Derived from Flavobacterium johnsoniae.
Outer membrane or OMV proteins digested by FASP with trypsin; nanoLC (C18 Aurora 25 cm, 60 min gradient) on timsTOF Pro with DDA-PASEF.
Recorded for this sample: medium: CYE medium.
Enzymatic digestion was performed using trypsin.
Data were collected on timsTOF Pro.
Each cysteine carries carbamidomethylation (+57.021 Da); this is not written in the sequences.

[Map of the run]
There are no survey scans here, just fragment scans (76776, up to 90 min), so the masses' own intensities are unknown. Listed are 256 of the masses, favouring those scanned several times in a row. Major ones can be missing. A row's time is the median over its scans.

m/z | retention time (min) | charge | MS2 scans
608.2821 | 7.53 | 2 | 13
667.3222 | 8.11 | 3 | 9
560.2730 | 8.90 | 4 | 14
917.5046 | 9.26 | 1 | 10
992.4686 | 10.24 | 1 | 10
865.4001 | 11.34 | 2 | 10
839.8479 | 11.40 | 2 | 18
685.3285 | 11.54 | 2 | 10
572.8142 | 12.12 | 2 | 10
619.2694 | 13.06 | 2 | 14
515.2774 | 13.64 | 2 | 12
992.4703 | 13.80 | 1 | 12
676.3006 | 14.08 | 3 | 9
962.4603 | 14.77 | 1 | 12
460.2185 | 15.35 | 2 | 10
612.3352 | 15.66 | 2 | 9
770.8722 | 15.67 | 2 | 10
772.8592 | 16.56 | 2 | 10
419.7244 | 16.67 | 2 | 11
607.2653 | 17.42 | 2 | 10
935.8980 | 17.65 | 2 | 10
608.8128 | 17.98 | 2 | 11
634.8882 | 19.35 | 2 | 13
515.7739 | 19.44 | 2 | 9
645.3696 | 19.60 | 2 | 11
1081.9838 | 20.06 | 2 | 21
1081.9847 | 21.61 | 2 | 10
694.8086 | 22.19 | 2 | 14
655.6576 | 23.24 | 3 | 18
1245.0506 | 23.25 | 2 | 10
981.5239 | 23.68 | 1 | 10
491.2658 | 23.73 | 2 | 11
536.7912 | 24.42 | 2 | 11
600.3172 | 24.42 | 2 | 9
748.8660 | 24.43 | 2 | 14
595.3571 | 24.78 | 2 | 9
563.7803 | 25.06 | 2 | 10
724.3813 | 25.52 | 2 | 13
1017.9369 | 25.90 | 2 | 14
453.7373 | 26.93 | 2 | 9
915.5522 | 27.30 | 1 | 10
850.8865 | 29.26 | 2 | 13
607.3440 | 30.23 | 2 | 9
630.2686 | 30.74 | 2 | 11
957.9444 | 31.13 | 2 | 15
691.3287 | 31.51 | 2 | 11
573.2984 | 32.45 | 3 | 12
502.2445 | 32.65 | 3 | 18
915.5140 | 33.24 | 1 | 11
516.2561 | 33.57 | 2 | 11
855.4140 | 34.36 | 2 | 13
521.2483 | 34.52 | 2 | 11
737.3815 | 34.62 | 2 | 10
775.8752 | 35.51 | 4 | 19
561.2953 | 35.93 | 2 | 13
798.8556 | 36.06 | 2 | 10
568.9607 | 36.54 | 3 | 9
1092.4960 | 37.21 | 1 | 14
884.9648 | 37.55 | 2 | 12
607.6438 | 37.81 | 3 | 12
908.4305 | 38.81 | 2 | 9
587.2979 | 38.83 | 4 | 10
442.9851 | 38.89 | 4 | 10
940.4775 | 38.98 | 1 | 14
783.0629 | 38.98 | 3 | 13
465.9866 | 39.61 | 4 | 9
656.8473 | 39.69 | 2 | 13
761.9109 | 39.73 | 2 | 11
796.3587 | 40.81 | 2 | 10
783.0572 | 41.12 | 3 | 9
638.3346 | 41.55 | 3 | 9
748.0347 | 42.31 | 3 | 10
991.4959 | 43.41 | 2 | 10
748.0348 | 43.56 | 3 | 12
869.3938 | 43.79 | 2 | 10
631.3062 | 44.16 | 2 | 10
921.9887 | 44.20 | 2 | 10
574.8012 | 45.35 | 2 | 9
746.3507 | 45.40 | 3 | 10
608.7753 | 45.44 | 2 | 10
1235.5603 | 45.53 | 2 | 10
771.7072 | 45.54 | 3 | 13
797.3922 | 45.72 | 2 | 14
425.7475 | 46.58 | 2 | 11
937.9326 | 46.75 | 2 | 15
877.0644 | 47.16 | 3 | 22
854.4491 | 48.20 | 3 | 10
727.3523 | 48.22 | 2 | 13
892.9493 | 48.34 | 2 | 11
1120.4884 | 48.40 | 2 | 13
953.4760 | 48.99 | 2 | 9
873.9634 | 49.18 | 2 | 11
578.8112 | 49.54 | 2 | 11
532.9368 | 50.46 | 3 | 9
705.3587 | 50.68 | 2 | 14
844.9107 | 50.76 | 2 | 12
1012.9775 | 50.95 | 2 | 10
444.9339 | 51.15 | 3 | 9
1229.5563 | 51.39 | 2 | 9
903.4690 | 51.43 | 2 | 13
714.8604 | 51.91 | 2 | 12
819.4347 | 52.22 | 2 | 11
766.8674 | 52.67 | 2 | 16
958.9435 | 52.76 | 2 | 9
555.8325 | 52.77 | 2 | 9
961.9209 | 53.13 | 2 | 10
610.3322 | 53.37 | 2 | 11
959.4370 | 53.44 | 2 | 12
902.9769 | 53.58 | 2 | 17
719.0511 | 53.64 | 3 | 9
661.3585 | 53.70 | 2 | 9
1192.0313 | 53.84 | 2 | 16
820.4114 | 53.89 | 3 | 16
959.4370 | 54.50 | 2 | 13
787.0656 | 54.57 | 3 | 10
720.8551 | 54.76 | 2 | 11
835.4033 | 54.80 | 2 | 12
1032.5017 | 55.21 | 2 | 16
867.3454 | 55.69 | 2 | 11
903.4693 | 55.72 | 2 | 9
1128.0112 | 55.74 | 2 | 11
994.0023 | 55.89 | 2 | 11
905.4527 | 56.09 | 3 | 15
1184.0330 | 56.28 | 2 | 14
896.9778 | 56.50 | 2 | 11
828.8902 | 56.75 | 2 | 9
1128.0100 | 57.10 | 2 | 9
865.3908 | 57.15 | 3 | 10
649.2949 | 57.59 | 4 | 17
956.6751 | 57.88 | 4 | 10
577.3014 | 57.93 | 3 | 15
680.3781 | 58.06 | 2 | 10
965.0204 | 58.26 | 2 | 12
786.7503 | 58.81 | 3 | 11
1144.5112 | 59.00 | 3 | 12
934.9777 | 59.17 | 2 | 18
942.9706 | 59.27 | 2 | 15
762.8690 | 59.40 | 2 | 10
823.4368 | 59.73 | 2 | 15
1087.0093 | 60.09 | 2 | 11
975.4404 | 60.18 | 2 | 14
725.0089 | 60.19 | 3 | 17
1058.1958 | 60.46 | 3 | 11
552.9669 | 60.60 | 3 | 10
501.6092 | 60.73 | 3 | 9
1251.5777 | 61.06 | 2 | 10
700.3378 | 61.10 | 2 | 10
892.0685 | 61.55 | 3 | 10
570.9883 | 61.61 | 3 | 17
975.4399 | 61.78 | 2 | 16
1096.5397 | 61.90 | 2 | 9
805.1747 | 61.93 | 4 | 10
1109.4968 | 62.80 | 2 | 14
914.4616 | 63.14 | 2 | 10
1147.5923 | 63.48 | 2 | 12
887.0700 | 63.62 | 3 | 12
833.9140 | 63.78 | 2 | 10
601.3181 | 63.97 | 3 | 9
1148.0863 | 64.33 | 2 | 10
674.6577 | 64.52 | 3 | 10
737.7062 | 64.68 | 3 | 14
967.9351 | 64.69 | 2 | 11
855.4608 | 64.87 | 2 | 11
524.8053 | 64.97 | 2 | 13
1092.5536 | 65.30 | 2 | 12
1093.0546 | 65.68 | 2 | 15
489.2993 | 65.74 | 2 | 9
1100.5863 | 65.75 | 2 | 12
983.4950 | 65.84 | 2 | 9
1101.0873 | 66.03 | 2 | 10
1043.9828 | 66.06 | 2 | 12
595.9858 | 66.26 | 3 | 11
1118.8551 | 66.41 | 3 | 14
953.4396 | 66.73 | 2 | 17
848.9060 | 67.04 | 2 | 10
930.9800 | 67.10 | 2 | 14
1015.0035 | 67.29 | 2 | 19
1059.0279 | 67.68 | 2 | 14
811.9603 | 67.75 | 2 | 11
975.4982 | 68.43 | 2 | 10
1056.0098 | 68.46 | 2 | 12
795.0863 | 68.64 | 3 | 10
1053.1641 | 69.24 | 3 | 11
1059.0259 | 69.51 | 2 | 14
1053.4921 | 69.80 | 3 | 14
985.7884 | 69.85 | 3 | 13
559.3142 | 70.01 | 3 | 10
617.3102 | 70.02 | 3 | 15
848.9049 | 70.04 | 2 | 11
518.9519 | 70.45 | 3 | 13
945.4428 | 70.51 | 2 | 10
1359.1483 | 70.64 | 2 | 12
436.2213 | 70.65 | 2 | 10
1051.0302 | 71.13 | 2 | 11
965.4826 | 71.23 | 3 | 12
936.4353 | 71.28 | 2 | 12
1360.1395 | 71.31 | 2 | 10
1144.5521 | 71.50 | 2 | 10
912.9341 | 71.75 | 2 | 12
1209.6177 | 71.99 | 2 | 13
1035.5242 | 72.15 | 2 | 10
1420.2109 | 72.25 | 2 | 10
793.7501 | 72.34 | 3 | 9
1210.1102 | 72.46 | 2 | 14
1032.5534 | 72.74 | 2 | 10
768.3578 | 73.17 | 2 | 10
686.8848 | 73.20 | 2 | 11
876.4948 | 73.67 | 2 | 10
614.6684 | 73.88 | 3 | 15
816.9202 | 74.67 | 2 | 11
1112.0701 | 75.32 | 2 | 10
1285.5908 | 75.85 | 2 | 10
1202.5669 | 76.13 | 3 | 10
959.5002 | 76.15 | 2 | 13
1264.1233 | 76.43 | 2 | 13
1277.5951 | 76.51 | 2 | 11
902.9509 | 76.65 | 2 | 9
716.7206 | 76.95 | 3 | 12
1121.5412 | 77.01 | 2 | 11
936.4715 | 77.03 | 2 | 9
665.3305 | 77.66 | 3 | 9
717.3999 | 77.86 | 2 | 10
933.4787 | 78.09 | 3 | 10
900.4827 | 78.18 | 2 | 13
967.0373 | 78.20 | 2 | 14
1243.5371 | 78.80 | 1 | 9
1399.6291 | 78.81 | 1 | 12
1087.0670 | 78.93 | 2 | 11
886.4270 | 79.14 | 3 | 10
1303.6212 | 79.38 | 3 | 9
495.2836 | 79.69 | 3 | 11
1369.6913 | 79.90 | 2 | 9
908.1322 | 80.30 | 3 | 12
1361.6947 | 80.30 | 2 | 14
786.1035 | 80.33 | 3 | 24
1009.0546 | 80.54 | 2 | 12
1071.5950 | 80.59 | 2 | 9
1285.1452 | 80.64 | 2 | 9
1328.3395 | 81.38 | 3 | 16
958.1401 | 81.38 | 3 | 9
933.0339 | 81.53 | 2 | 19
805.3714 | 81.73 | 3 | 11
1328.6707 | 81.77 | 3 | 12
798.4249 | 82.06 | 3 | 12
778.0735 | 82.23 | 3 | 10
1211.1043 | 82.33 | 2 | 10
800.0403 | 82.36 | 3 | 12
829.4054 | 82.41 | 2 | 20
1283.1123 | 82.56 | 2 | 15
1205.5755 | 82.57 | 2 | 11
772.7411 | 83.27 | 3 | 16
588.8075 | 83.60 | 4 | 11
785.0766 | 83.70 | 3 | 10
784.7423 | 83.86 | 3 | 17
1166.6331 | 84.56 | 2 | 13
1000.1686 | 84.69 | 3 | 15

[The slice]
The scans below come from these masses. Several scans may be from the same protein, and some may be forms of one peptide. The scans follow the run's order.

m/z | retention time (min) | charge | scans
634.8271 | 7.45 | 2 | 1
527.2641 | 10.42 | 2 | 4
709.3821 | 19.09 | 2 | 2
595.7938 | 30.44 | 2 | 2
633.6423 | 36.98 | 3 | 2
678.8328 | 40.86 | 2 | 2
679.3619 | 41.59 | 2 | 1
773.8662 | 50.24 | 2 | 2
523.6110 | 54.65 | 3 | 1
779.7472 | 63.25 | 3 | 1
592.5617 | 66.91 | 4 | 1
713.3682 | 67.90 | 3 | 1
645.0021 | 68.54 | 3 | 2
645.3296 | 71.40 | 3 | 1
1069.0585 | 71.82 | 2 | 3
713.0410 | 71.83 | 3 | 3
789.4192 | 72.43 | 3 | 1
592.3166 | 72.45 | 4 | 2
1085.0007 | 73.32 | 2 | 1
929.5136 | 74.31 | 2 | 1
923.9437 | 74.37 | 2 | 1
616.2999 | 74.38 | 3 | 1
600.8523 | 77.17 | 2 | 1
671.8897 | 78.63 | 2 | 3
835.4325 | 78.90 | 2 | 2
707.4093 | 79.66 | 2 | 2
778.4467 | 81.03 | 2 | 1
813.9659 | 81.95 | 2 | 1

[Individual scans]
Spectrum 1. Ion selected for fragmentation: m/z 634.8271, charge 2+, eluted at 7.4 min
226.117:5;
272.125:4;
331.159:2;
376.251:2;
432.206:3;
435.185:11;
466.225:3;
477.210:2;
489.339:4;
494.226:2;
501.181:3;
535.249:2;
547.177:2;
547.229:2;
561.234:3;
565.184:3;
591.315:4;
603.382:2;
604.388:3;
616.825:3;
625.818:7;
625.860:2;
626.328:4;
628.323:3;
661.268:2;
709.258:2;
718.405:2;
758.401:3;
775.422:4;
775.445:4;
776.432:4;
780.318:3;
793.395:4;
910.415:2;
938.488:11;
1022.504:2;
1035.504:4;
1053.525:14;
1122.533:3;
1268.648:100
Interpretation: SKDYGDNIKTK
Conf.: 0.99
Source protein: Gas vesicle protein (Fjoh_2313, A5FHH2)
Peak annotations:
y3 376.251
y4 489.339
y5 603.382
y6 718.405
y7 775.422
y8 938.488
y9 1053.525
y10 2+ 591.315
b3 331.159
b4 494.226
b7 780.318
b10 1122.533
y7-NH3 758.401
y9-H2O 1035.504
a4 466.225
p-H2O 2+ 625.818
p 1268.648

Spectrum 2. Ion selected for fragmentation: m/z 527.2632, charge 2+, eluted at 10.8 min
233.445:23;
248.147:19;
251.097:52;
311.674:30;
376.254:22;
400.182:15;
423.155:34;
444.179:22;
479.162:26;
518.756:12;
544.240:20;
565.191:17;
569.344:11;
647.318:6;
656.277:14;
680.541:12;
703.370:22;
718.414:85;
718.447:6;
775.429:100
Compared with scan 1, this peptide measures about 215.13 Da lighter. Shared peaks include that scan's y3, y6 and y7. Shifted by that mass: that scan's b7 to 565.191 (b5 here).
Interpretation: DYGDNIKTK
Conf.: 0.99
Source protein: Gas vesicle protein (Fjoh_2313, A5FHH2)
Peak annotations:
y3 376.254
y6 718.414
y7 775.429
b5 565.191
p-NH3 2+ 518.756
internal-GDNI 400.182

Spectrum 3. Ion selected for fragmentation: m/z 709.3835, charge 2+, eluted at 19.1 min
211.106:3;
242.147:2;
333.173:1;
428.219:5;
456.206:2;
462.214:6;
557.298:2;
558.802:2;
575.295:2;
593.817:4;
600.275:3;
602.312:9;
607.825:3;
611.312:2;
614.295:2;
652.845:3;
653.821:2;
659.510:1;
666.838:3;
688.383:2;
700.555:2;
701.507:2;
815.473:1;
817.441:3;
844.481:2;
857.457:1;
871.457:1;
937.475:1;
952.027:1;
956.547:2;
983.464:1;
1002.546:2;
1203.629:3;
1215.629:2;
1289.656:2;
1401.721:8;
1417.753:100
Interpretation: ITSNGKEIIEEGK
Conf.: 0.99
Source protein: Gas vesicle protein (Fjoh_2313, A5FHH2)
Peak annotations:
y3 333.173
y4 462.214
y5 575.295
y6 688.383
y7 817.441
y9 1002.546
y10 2+ 558.802
y11 1203.629
y11 2+ 602.312
y12 2+ 652.845
b9 956.547
b11 2+ 607.825
y5-H2O 557.298
b5-NH3 456.206
p 1417.753

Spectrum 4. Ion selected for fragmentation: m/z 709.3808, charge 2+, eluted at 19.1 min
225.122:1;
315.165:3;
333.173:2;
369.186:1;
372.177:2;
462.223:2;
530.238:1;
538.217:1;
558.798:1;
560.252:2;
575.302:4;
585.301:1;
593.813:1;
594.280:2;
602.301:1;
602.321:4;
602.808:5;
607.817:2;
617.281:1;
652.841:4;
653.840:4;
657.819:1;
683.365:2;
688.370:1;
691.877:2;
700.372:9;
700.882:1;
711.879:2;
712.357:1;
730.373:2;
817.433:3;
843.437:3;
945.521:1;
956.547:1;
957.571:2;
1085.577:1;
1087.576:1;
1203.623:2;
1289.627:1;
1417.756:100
The same precursor as scan 3 and at about the same time. Shared peaks include that scan's y3, y4, y5, y7, y10 2+, y11, y11 2+ and y12 2+.
Interpretation: ITSNGKEIIEEGK
Conf.: 0.99
Source protein: Gas vesicle protein (Fjoh_2313, A5FHH2)
Peak annotations:
y3 333.173
y4 462.223
y5 575.302
y7 817.433
y8 945.521
y10 2+ 558.798
y11 1203.623
y11 2+ 602.321
y12 2+ 652.841
b7 730.373
b9 956.547
b10 1085.577
b11 2+ 607.817
y3-H2O 315.165
y11-NH3 2+ 593.813
b7-H2O 712.357
p-H2O 2+ 700.372
p 1417.756
internal-IEE 372.177

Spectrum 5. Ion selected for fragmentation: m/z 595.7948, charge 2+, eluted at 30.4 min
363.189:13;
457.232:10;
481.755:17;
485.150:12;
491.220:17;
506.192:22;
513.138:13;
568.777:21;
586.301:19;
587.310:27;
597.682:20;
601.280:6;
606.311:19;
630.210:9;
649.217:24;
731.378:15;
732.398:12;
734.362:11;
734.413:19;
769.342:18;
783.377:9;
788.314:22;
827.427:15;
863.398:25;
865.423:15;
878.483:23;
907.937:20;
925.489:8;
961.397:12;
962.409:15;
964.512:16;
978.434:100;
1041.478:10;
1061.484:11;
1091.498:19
Interpretation: VLDEEELESK
Conf.: 0.99
Source protein: TonB-dependent receptor (SAMN05444388_101576, A0A1M5GUY3)
Peak annotations:
y3 363.189
y6 734.362
y7 863.398
y8 978.434
b4 457.232
y5-H2O 587.310
y8-NH3 961.397

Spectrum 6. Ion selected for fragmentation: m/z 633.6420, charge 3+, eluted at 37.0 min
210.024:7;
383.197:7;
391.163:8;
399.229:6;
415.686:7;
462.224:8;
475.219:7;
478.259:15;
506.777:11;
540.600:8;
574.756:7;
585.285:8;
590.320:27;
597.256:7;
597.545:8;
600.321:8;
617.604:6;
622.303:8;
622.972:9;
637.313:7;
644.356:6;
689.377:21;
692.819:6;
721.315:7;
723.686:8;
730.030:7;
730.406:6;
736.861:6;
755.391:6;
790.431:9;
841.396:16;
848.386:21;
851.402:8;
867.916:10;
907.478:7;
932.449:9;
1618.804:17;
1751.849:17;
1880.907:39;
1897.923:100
Interpretation: FN[Deamidated]QVKDDFNTVKDEAK
Conf.: 0.75
Other candidates: FNQ[Deamidated]VKDDFNTVKDEAK (0.20)
Too few site-determining ions to place the modification firmly.
Source protein: Gas vesicle protein (Fjoh_2313, A5FHH2)
Peak annotations for the first candidate:
y4 462.224
y5 590.320
y6 689.377
y7 790.431
y15 1751.849
b3 391.163
b7 848.386
b14 2+ 841.396
y14-H2O 1618.804
b5-H2O 600.321
b7-H2O 2+ 415.686
b10-NH3 2+ 597.256
b15-H2O 2+ 867.916

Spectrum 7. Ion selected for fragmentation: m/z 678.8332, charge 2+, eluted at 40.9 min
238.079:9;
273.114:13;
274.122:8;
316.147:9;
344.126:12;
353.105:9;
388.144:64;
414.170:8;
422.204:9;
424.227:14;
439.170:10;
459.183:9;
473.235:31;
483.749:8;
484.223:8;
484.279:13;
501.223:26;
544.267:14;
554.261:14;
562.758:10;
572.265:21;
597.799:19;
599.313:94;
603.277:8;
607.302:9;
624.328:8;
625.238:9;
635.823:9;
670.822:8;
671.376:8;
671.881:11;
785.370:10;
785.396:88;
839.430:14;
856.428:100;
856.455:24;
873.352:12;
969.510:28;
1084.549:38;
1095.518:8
Interpretation: SGQDLAWDHLSK
Conf.: 0.99
Source protein: DUF6298 domain-containing protein (Fjoh_4090, A5FCG5)
Peak annotations:
y4 484.279
y5 599.313
y6 785.396
y7 856.428
y8 969.510
y9 1084.549
b3 273.114
b4 388.144
b5 501.223
b6 572.265
y10-H2O 2+ 597.799
b6-H2O 554.261
a5 473.235
a6 544.267
internal-WDH 439.170

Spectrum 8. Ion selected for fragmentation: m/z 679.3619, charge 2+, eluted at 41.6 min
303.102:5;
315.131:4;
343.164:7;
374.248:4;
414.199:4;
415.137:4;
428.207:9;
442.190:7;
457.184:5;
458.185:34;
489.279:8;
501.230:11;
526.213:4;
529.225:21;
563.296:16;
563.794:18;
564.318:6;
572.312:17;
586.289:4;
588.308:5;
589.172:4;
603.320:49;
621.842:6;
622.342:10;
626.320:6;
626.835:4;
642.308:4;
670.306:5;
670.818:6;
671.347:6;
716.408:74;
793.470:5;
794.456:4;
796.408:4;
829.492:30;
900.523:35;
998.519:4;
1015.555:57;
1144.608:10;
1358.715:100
Interpretation: DVQDAILNDAKR
Conf.: 0.99
Source protein: DUF6298 domain-containing protein (Fjoh_4090, A5FCG5)
Peak annotations:
y3 374.248
y4 489.279
y5 603.320
y6 716.408
y7 829.492
y8 900.523
y9 1015.555
y10 2+ 572.312
y11 2+ 621.842
b3 343.164
b4 458.185
b5 529.225
b6 642.308
y5-NH3 586.289
y9-NH3 998.519
y10-H2O 2+ 563.296
y10-NH3 2+ 563.794
a5 501.230
internal-QDA 315.131
internal-VQDA 414.199

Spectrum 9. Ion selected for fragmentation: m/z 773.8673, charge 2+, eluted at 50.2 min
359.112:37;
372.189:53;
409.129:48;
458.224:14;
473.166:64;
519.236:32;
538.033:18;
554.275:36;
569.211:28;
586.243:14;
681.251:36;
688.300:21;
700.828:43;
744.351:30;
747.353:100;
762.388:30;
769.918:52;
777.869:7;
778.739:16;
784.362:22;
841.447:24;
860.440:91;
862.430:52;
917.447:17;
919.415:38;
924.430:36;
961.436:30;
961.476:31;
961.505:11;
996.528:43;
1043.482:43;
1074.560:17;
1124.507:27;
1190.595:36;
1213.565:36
Interpretation: NDQDITIDLENEK
Conf.: 0.90
Source protein: DUF6298 domain-containing protein (Fjoh_4090, A5FCG5)
Peak annotations:
y4 519.236
y6 747.353
y7 860.440
y8 961.476
y9 1074.560
b4 473.166
b5 586.243
y3-H2O 372.189
b5-NH3 569.211
internal-QDIT 458.224

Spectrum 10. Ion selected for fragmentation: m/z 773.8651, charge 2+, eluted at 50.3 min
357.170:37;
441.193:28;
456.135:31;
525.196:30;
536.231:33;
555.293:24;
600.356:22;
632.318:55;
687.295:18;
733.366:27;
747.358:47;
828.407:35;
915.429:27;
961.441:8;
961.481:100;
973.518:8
Interpretation: NDQDITIDLENEK
Conf.: 0.90
Source protein: DUF6298 domain-containing protein (Fjoh_4090, A5FCG5)
Peak annotations:
y5 632.318
y6 747.358
y8 961.481
b6 687.295
b4-NH3 456.135

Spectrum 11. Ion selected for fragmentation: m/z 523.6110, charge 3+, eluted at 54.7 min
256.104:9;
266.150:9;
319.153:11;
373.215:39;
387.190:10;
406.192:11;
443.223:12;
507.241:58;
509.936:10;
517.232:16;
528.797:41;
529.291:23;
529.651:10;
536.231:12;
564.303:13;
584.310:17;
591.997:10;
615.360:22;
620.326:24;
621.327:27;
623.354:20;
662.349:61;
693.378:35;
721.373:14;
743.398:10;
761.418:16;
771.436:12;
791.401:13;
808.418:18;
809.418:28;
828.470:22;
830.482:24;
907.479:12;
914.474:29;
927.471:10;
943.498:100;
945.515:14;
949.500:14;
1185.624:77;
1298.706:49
Interpretation: TKFDGIVSTITSN[Deamidated]GK
Conf.: 0.85
Source protein: Gas vesicle protein (Fjoh_2313, A5FHH2)
Peak annotations:
y4 406.192
y5 507.241
y6 620.326
y7 721.373
y9 907.479
b6 662.349
b7 761.418
b9 949.500
b7-H2O 743.398

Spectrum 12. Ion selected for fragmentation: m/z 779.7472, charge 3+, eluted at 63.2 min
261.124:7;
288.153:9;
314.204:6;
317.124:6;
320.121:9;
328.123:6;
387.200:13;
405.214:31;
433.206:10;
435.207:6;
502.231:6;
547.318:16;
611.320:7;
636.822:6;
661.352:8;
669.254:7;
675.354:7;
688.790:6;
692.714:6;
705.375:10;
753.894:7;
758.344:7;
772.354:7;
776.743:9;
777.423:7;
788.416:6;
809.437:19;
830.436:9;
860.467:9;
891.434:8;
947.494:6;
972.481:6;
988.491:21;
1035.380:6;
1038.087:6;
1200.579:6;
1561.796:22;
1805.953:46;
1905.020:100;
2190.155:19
Interpretation: FDGIVSTITSN[Deamidated]GKEIIEEGKAK
Conf.: 0.60
Source protein: Gas vesicle protein (Fjoh_2313, A5FHH2), if the peptide is right
Peak annotations:
y6 661.352
y15 2+ 809.437
y17 1805.953
y18 1905.020
y21 2190.155
b3 320.121
b4 433.206
b16-NH3 2+ 830.436
a4 405.214

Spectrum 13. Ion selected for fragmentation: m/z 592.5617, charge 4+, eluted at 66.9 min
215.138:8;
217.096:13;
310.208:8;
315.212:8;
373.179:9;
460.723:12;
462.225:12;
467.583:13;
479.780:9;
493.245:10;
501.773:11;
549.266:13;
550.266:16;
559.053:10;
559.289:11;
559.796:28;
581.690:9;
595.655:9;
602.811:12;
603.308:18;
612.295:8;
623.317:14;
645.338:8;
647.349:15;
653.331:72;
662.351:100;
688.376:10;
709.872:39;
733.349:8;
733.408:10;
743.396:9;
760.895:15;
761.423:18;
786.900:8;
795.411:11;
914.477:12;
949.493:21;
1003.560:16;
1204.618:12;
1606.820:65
Compared with scan 11, this peptide measures about 798.41 Da heavier. The peaks in common include scan 11's b6, b7 and b9. Shifted by that mass: scan 11's y4 to 1204.618 (y11 here).
Interpretation: TKFDGIVSTITSN[Deamidated]GKEIIEEGK
Conf.: 0.90
Source protein: Gas vesicle protein (Fjoh_2313, A5FHH2)
Peak annotations:
y4 462.225
y6 688.376
y9 2+ 501.773
y10 2+ 559.289
y11 1204.618
y11 2+ 602.811
y12 2+ 653.331
y13 2+ 709.872
y15 1606.820
b5 549.266
b6 662.351
b7 761.423
b9 949.493
y15-NH3 2+ 795.411
b7-H2O 743.396
internal-TI 215.138

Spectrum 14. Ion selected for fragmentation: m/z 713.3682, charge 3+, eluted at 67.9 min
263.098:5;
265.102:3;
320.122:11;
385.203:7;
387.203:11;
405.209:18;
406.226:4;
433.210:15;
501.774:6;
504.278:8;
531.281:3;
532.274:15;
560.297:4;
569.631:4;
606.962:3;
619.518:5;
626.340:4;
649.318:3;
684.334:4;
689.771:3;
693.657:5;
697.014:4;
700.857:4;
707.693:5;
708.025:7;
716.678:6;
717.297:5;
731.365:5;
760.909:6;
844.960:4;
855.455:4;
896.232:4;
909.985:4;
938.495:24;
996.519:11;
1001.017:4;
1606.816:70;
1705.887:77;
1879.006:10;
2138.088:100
Against scan 13, the neutral mass is about 229.13 Da lighter. Recurring here: scan 13's y9 2+ and y15. Moved by the same mass: scan 13's b6 to 433.210 (b4 here).
Interpretation: FDGIVSTITSN[Deamidated]GKEIIEEGK
Conf.: 0.80
Source protein: Gas vesicle protein (Fjoh_2313, A5FHH2), if the peptide is right
Peak annotations:
y9 2+ 501.774
y15 1606.816
y16 1705.887
y17 2+ 909.985
y18 2+ 938.495
b2 263.098
b3 320.122
b4 433.210
b5 532.274
y13-H2O 2+ 700.857
a4 405.209
a5 504.278
p-NH3 3+ 707.693
p 2138.088
internal-DGIV 385.203
p-NH3 3+ M+1 708.025

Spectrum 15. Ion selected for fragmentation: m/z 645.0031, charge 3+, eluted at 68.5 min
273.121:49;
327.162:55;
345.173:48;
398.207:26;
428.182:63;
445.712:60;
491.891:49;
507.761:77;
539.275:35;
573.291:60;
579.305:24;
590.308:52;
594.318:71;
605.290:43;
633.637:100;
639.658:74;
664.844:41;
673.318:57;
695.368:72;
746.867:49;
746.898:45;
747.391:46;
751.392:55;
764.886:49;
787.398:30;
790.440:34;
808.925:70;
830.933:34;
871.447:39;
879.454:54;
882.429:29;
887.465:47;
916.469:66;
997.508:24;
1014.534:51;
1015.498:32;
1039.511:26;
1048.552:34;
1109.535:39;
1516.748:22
Interpretation: TGNGLTDKVQETVDNLTK
Conf.: 0.90
Source protein: DUF6298 domain-containing protein (Fjoh_4090, A5FCG5)
Peak annotations:
y5 590.308
y7 790.440
y12 2+ 695.368
y15 2+ 830.933
y17 2+ 916.469
b3 273.121
b8 787.398
b10 1014.534
b10 2+ 507.761
y5-NH3 573.291
y16-NH3 2+ 879.454
b10-NH3 997.508

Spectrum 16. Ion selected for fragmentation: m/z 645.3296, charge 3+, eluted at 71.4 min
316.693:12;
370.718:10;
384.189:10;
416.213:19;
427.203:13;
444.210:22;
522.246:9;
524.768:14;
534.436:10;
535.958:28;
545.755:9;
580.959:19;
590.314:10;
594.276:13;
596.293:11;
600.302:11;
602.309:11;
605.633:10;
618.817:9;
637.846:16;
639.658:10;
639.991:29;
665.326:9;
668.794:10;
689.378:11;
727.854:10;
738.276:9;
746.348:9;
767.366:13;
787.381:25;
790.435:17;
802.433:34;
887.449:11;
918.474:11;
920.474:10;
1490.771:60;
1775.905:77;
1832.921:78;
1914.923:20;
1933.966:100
Interpretation: TGN[Deamidated]GLTDKVQETVDNLTK
Conf.: 0.95
Source protein: DUF6298 domain-containing protein (Fjoh_4090, A5FCG5)
Peak annotations:
y5 590.314
y6 689.378
y7 790.435
y11 2+ 637.846
y13 1490.771
y14 2+ 802.433
y16 1775.905
y17 1832.921
b5 444.210
b9 887.449
b15 2+ 787.381
a5 416.213
p-NH3 3+ 639.658
p 1933.966

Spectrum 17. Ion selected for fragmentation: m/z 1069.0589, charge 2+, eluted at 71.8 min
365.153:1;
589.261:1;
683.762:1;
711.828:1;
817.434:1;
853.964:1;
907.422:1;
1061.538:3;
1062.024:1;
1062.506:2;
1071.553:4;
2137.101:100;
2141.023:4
Interpretation: FDGIVSTITSNGKEIIEEGK
Conf.: 0.60
Source protein: Gas vesicle protein (Fjoh_2313, A5FHH2), if the peptide is right
Peak annotations:
y7 817.434
p 2137.101

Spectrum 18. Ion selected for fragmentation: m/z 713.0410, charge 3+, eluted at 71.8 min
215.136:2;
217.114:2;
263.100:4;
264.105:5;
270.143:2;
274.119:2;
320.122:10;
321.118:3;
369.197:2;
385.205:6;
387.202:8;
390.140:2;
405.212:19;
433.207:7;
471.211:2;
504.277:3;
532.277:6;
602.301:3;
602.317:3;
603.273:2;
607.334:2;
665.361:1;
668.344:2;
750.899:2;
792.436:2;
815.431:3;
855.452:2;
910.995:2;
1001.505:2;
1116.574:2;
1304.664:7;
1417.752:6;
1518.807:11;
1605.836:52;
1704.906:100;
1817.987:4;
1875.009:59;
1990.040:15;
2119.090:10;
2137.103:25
Interpretation: FDGIVSTITSNGKEIIEEGK
Conf.: 0.99
Source protein: Gas vesicle protein (Fjoh_2313, A5FHH2)
Peak annotations:
y10 1116.574
y11 2+ 602.317
y12 1304.664
y13 1417.752
y14 1518.807
y15 1605.836
y16 1704.906
y17 1817.987
y18 1875.009
y19 1990.040
b2 263.100
b3 320.122
b4 433.207
b5 532.277
y14-H2O 2+ 750.899
b8-H2O 815.431
a4 405.212
p 2137.103
internal-DGIV 385.205
internal-SNGK 387.202

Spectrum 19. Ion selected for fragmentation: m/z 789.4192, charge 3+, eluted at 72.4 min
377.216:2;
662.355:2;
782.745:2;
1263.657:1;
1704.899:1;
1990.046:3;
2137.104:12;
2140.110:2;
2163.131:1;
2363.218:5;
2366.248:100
Against scan 18, the neutral mass is about 229.13 Da heavier. Shared peaks include that scan's y16 and y19. Moved by the same mass: that scan's b4 to 662.355 (b6 here).
Interpretation: TKFDGIVSTITSNGKEIIEEGK
Conf.: 0.60
Source protein: Gas vesicle protein (Fjoh_2313, A5FHH2), if the peptide is right
Peak annotations:
y16 1704.899
y19 1990.046
y20 2137.104
b3 377.216
b6 662.355
b20 2163.131
p 2366.248

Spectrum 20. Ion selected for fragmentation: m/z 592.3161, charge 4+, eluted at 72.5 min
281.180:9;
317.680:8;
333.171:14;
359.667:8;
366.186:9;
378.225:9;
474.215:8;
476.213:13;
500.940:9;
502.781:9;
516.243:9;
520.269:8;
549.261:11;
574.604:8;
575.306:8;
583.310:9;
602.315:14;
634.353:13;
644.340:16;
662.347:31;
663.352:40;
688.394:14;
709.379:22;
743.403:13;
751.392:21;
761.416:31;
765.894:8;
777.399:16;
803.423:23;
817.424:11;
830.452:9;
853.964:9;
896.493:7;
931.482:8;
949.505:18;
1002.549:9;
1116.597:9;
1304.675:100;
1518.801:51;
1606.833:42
Relative to scan 13, the neutral mass is about 0.98 Da lighter. Recurring here: that scan's b5, b6, b7 and b9. Moved by the same mass, divided by the ion's charge: that scan's y11 2+ to 602.315, y13 2+ to 709.379.
Interpretation: TKFDGIVSTITSNGKEIIEEGK
Conf.: 0.99
Source protein: Gas vesicle protein (Fjoh_2313, A5FHH2)
Peak annotations:
y3 333.171
y5 575.306
y6 688.394
y7 817.424
y9 1002.549
y10 1116.597
y11 2+ 602.315
y12 1304.675
y13 2+ 709.379
y14 1518.801
y15 2+ 803.423
b5 549.261
b6 662.347
b7 761.416
b9 949.505
b17 2+ 896.493
y14-NH3 2+ 751.392
b6-H2O 644.340
b7-H2O 743.403
b8-H2O 830.452
b9-H2O 931.482
a6 634.353

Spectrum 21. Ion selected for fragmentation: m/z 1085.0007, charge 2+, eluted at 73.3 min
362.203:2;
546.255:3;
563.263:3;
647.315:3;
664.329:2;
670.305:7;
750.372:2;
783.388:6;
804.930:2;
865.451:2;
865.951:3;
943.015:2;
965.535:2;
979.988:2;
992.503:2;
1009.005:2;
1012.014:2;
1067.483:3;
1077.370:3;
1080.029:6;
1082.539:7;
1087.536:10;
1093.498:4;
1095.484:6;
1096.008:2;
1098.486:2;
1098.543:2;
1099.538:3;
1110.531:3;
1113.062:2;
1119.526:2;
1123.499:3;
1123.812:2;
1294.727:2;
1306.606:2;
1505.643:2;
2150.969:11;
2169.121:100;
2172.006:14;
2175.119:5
Interpretation: ISTNFTSDYLDELGSESYK
Conf.: 0.60
Source protein: TonB-dependent receptor (SAMN05444388_101576, A0A1M5GUY3), if the peptide is right
Peak annotations:
y6 670.305
y7 783.388
y13 1505.643
b6 664.329
y10-NH3 1123.499
b5-NH3 546.255
b6-NH3 647.315

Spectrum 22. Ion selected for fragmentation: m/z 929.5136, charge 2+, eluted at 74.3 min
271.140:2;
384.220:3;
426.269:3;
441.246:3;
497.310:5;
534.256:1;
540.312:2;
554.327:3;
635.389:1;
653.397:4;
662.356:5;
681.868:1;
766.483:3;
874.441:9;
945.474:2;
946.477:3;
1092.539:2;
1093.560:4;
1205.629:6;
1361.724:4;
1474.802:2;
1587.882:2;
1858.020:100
Interpretation: AAGALLGVLFAPDKGSNTR
Conf.: 0.99
Source protein: Gas vesicle protein (Fjoh_2313, A5FHH2)
Peak annotations:
y5 534.256
y6 662.356
y8 874.441
y9 945.474
y10 1092.539
y11 1205.629
y13 1361.724
y14 1474.802
y15 1587.882
b4 271.140
b5 384.220
b6 497.310
b7 554.327
b8 653.397
b9 766.483
b8-H2O 635.389
p 1858.020
y9 M+1 946.477

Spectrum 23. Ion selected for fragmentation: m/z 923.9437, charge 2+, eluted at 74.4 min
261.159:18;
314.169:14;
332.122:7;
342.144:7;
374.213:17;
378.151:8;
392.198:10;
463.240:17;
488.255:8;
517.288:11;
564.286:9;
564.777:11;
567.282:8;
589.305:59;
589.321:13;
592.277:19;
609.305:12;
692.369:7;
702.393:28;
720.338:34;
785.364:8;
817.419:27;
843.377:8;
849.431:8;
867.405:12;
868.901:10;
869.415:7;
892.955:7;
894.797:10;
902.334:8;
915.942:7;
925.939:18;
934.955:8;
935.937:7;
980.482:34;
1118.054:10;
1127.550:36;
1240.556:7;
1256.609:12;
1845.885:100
Interpretation: IFMAEQFYDITNAQR
Conf.: 0.99
Source protein: DUF6298 domain-containing protein (Fjoh_4090, A5FCG5)
Peak annotations:
y3 374.213
y4 488.255
y5 589.305
y6 702.393
y7 817.419
y8 980.482
y9 1127.550
y9 2+ 564.286
b2 261.159
b3 392.198
b4 463.240
b5 592.277
b6 720.338
b7 867.405
y13-NH3 2+ 785.364
b10-H2O 1240.556

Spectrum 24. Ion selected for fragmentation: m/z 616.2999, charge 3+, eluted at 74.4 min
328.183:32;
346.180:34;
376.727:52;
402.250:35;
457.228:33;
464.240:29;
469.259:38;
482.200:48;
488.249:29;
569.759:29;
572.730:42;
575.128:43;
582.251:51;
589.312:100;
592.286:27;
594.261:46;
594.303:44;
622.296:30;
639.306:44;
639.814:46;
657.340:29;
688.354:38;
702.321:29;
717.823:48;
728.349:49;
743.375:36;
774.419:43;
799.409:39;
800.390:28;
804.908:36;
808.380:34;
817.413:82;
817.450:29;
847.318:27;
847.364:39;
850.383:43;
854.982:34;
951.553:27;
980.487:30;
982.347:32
The same neutral mass as scan 23, in a different charge state and at about the same time. Shared peaks include that scan's b5, y4, y5, y7 and y8.
Interpretation: IFMAEQFYDITNAQR
Conf.: 0.90
Source protein: DUF6298 domain-containing protein (Fjoh_4090, A5FCG5)
Peak annotations:
y4 488.249
y5 589.312
y7 817.413
y8 980.487
y12 2+ 728.349
b5 592.286
y7-H2O 799.409
y7-NH3 800.390
b6-H2O 702.321
b7-NH3 850.383

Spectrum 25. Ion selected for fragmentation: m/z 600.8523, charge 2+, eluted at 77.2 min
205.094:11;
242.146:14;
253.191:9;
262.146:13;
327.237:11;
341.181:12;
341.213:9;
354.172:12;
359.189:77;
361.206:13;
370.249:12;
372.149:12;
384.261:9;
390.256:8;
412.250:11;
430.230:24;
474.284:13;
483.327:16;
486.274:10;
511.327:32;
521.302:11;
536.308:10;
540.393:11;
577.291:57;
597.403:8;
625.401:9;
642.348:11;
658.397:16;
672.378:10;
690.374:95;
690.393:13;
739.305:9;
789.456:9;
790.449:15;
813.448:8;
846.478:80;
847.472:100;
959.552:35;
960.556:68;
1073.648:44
Interpretation: GALLGVLFAPDK
Conf.: 0.99
Source protein: Gas vesicle protein (Fjoh_2313, A5FHH2)
Peak annotations:
y3 359.189
y4 430.230
y5 577.291
y6 690.374
y7 789.456
y8 846.478
y9 959.552
b3 242.146
b5 412.250
b6 511.327
y3-H2O 341.181
y6-H2O 672.378
a5 384.261
a6 483.327

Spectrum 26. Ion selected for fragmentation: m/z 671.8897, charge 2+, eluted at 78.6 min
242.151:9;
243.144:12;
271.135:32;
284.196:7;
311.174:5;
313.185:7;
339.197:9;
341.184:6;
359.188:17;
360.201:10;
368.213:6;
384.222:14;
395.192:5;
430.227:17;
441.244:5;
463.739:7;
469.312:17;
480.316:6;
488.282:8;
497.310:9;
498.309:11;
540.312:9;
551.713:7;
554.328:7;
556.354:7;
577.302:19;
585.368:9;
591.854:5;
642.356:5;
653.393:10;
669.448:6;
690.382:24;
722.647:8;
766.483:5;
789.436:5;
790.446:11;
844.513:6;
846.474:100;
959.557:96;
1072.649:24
Compared with scan 25, the neutral mass is about 142.07 Da heavier. Recurring here: that scan's y3, y4, y5, y6, y8 and y9. Moved by the same mass: that scan's b3 to 384.222 (b5 here), b5 to 554.328 (b7 here), b6 to 653.393 (b8 here).
Interpretation: AAGALLGVLFAPDK
Conf.: 0.99
Source protein: Gas vesicle protein (Fjoh_2313, A5FHH2)
Peak annotations:
y3 359.188
y4 430.227
y5 577.302
y6 690.382
y7 789.436
y8 846.474
y9 959.557
y10 1072.649
b4 271.135
b5 384.222
b6 497.310
b7 554.328
b8 653.393
b9 766.483
y3-H2O 341.184
y12-H2O 2+ 591.854
a4 243.144
a6 469.312
internal-GAL 242.151
internal-LLG 284.196
internal-AGAL 313.185

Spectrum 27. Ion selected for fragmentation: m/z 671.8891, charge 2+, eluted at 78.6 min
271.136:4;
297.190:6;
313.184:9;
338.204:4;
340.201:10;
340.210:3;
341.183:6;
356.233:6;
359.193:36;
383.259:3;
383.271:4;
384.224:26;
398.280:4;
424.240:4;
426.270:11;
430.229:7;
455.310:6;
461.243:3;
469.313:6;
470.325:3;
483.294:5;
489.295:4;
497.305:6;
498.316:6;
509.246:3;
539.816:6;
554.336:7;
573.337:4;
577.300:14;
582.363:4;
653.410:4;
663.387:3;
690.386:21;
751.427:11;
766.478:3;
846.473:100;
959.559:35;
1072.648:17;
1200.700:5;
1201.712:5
Same precursor as scan 26 and at about the same time. Recurring here: scan 26's b9, y3, y4, y5, y6, y8, y9 and y10.
Interpretation: AAGALLGVLFAPDK
Conf.: 0.99
Source protein: Gas vesicle protein (Fjoh_2313, A5FHH2)
Peak annotations:
y3 359.193
y4 430.229
y5 577.300
y6 690.386
y8 846.473
y9 959.559
y10 1072.648
y12 1200.700
b4 271.136
b5 384.224
b6 497.305
b7 554.336
b8 653.410
b9 766.478
y3-H2O 341.183
a5 356.233
a6 469.313
p-NH3 2+ 663.387
y12 M+1 1201.712

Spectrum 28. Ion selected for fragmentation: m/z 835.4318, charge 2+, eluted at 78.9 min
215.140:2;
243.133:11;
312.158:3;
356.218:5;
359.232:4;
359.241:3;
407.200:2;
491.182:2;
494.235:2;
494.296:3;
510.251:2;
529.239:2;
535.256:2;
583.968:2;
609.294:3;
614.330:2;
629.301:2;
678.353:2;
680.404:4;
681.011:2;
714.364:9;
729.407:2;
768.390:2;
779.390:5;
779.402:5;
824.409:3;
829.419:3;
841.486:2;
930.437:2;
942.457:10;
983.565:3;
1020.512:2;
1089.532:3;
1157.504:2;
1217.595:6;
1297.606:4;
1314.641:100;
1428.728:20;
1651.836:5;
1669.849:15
Interpretation: IELPQFYTALSEMK
Conf.: 0.99
Source protein: DUF6298 domain-containing protein (Fjoh_4090, A5FCG5)
Peak annotations:
y3 407.200
y4 494.235
y6 678.353
y7 779.402
y8 942.457
y9 1089.532
y10 1217.595
y10 2+ 609.294
y11 1314.641
y12 2+ 714.364
b2 243.133
b3 356.218
y11-NH3 1297.606
a2 215.140
p 1669.849

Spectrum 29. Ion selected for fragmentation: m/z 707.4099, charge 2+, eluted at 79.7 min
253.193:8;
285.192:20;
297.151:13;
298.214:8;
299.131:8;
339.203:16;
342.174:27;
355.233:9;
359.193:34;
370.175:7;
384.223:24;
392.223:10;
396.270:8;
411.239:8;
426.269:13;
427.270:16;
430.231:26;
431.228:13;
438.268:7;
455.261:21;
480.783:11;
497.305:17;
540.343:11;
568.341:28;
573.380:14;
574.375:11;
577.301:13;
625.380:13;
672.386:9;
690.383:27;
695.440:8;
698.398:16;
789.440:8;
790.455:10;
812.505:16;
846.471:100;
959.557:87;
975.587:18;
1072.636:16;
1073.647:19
Compared with scan 26, the neutral mass is about 71.04 Da heavier. The peaks in common include scan 26's y3, y4, y5, y6, y7, y8, y9 and y10. Shifted by that mass: scan 26's b4 to 342.174 (b5 here), b5 to 455.261 (b6 here), b6 to 568.341 (b7 here).
Interpretation: AAAGALLGVLFAPDK
Conf.: 0.99
Source protein: Gas vesicle protein (Fjoh_2313, A5FHH2)
Peak annotations:
y3 359.193
y4 430.231
y5 577.301
y6 690.383
y7 789.440
y8 846.471
y9 959.557
y10 1072.636
b5 342.174
b6 455.261
b7 568.341
p-H2O 2+ 698.398
internal-ALL 298.214
internal-GALL 355.233
y10 M+1 1073.647

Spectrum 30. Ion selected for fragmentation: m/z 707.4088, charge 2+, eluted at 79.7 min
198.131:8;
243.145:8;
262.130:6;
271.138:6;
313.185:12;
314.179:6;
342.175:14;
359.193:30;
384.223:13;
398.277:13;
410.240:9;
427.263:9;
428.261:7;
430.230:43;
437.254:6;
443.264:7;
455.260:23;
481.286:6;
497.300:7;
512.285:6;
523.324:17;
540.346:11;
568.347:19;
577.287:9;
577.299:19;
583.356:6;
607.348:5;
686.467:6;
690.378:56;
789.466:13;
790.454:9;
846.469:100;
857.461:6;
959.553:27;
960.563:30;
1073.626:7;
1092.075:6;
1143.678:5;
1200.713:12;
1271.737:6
Same precursor as scan 29 and at about the same time. The peaks in common include scan 29's b6, b7, y3, y4, y5, y6, y8 and y9.
Interpretation: AAAGALLGVLFAPDK
Conf.: 0.99
Source protein: Gas vesicle protein (Fjoh_2313, A5FHH2)
Peak annotations:
y3 359.193
y4 430.230
y5 577.299
y6 690.378
y7 789.466
y8 846.469
y9 959.553
y11 1143.678
y12 1200.713
y13 1271.737
b4 271.138
b5 342.175
b6 455.260
b7 568.347
b6-H2O 437.254
b8-H2O 607.348
a4 243.145
a6 427.263
internal-AGAL 313.185
y9 M+1 960.563

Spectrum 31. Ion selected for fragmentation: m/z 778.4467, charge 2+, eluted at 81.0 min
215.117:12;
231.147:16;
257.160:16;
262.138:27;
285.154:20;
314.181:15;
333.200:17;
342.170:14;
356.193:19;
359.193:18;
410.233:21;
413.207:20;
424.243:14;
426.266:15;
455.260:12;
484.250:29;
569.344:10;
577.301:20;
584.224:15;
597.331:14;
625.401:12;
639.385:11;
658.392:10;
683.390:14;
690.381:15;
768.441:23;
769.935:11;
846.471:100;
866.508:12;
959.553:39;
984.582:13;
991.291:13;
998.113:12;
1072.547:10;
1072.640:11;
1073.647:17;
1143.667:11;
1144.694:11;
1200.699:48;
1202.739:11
Against scan 29, the neutral mass is about 142.07 Da heavier. Shared peaks include scan 29's y3, y5, y6, y8, y9 and y10. Moved by the same mass: that scan's b5 to 484.250 (b7 here), b6 to 597.331 (b8 here).
Interpretation: AAAAAGALLGVLFAPDK
Conf.: 0.99
Source protein: Gas vesicle protein (Fjoh_2313, A5FHH2)
Peak annotations:
y2 262.138
y3 359.193
y5 577.301
y6 690.381
y8 846.471
y9 959.553
y10 1072.640
y11 1143.667
y12 1200.699
b4 285.154
b5 356.193
b7 484.250
b8 597.331
b11 866.508
y3-NH3 342.170
a4 257.160
a8 569.344
p-NH3 2+ 769.935

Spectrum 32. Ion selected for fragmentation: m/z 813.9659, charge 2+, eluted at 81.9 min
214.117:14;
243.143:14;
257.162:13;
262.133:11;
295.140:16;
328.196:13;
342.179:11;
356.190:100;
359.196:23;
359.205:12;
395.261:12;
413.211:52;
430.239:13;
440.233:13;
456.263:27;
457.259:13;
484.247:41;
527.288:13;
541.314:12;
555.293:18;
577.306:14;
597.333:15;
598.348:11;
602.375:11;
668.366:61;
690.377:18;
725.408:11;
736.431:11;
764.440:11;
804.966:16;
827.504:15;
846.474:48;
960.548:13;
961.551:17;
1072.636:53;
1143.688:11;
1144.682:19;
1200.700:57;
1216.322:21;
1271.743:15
Against scan 31, the neutral mass is about 71.04 Da heavier. Shared peaks include that scan's b5, y3, y5, y6, y8, y10, y11 and y12. Shifted by that mass: that scan's b7 to 555.293 (b8 here), b8 to 668.366 (b9 here).
Interpretation: AAAAAAGALLGVLFAPDK
Conf.: 0.99
Source protein: Gas vesicle protein (Fjoh_2313, A5FHH2)
Peak annotations:
y3 359.196
y5 577.306
y6 690.377
y8 846.474
y10 1072.636
y11 1143.688
y12 1200.700
y13 1271.743
b3 214.117
b5 356.190
b7 484.247
b8 555.293
b9 668.366
y4-NH3 413.211
a5 328.196
p-H2O 2+ 804.966

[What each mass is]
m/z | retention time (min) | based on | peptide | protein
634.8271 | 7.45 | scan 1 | SKDYGDNIKTK | Gas vesicle protein (A5FHH2)
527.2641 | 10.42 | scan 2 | DYGDNIKTK | Gas vesicle protein (A5FHH2)
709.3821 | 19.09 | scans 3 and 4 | ITSNGKEIIEEGK | Gas vesicle protein (A5FHH2)
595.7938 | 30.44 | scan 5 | VLDEEELESK | TonB-dependent receptor (A0A1M5GUY3)
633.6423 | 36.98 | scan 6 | FN[Deamidated]QVKDDFNTVKDEAK (site uncertain) | Gas vesicle protein (A5FHH2)
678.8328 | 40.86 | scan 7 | SGQDLAWDHLSK | DUF6298 domain-containing protein (A5FCG5)
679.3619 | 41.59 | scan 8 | DVQDAILNDAKR | DUF6298 domain-containing protein (A5FCG5)
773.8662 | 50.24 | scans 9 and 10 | NDQDITIDLENEK | DUF6298 domain-containing protein (A5FCG5)
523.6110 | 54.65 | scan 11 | TKFDGIVSTITSN[Deamidated]GK | Gas vesicle protein (A5FHH2)
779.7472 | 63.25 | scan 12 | FDGIVSTITSN[Deamidated]GKEIIEEGKAK (uncertain) | Gas vesicle protein (A5FHH2), if the peptide is right
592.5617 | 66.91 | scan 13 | TKFDGIVSTITSN[Deamidated]GKEIIEEGK | Gas vesicle protein (A5FHH2)
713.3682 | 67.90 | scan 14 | FDGIVSTITSN[Deamidated]GKEIIEEGK (uncertain) | Gas vesicle protein (A5FHH2), if the peptide is right
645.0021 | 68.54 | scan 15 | TGNGLTDKVQETVDNLTK | DUF6298 domain-containing protein (A5FCG5)
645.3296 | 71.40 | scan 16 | TGN[Deamidated]GLTDKVQETVDNLTK | DUF6298 domain-containing protein (A5FCG5)
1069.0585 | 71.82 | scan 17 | FDGIVSTITSNGKEIIEEGK (uncertain) | Gas vesicle protein (A5FHH2), if the peptide is right
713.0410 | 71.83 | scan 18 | FDGIVSTITSNGKEIIEEGK | Gas vesicle protein (A5FHH2)
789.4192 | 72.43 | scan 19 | TKFDGIVSTITSNGKEIIEEGK (uncertain) | Gas vesicle protein (A5FHH2), if the peptide is right
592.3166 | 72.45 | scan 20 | TKFDGIVSTITSNGKEIIEEGK | Gas vesicle protein (A5FHH2)
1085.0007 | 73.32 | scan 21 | ISTNFTSDYLDELGSESYK (uncertain) | TonB-dependent receptor (A0A1M5GUY3), if the peptide is right
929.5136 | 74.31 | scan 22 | AAGALLGVLFAPDKGSNTR | Gas vesicle protein (A5FHH2)
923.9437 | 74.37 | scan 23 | IFMAEQFYDITNAQR | DUF6298 domain-containing protein (A5FCG5)
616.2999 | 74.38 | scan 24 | IFMAEQFYDITNAQR | DUF6298 domain-containing protein (A5FCG5)
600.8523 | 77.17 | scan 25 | GALLGVLFAPDK | Gas vesicle protein (A5FHH2)
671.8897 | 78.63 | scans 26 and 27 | AAGALLGVLFAPDK | Gas vesicle protein (A5FHH2)
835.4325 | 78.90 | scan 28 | IELPQFYTALSEMK | DUF6298 domain-containing protein (A5FCG5)
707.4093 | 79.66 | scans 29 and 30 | AAAGALLGVLFAPDK | Gas vesicle protein (A5FHH2)
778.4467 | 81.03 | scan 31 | AAAAAGALLGVLFAPDK | Gas vesicle protein (A5FHH2)
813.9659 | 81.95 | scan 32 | AAAAAAGALLGVLFAPDK | Gas vesicle protein (A5FHH2)

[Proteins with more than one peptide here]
- Scans 1, 2, 3, 4, 6, 11, 13, 18, 20, 22, 25, 26, 27, 29, 30, 31 and 32: 13 peptides of Gas vesicle protein (Fjoh_2313, A5FHH2). These scans cover residues 11-33, 40-70 and 73-88 of its 94 residues. Scans 12, 14, 17 and 19 may belong here too.
- Scans 7, 8, 9, 10, 15, 16, 23, 24 and 28: 6 peptides of DUF6298 domain-containing protein (Fjoh_4090, A5FCG5). These scans cover residues 642-659, 702-713, 786-800, 863-874, 965-978 and 1005-1017 of its 1061 residues.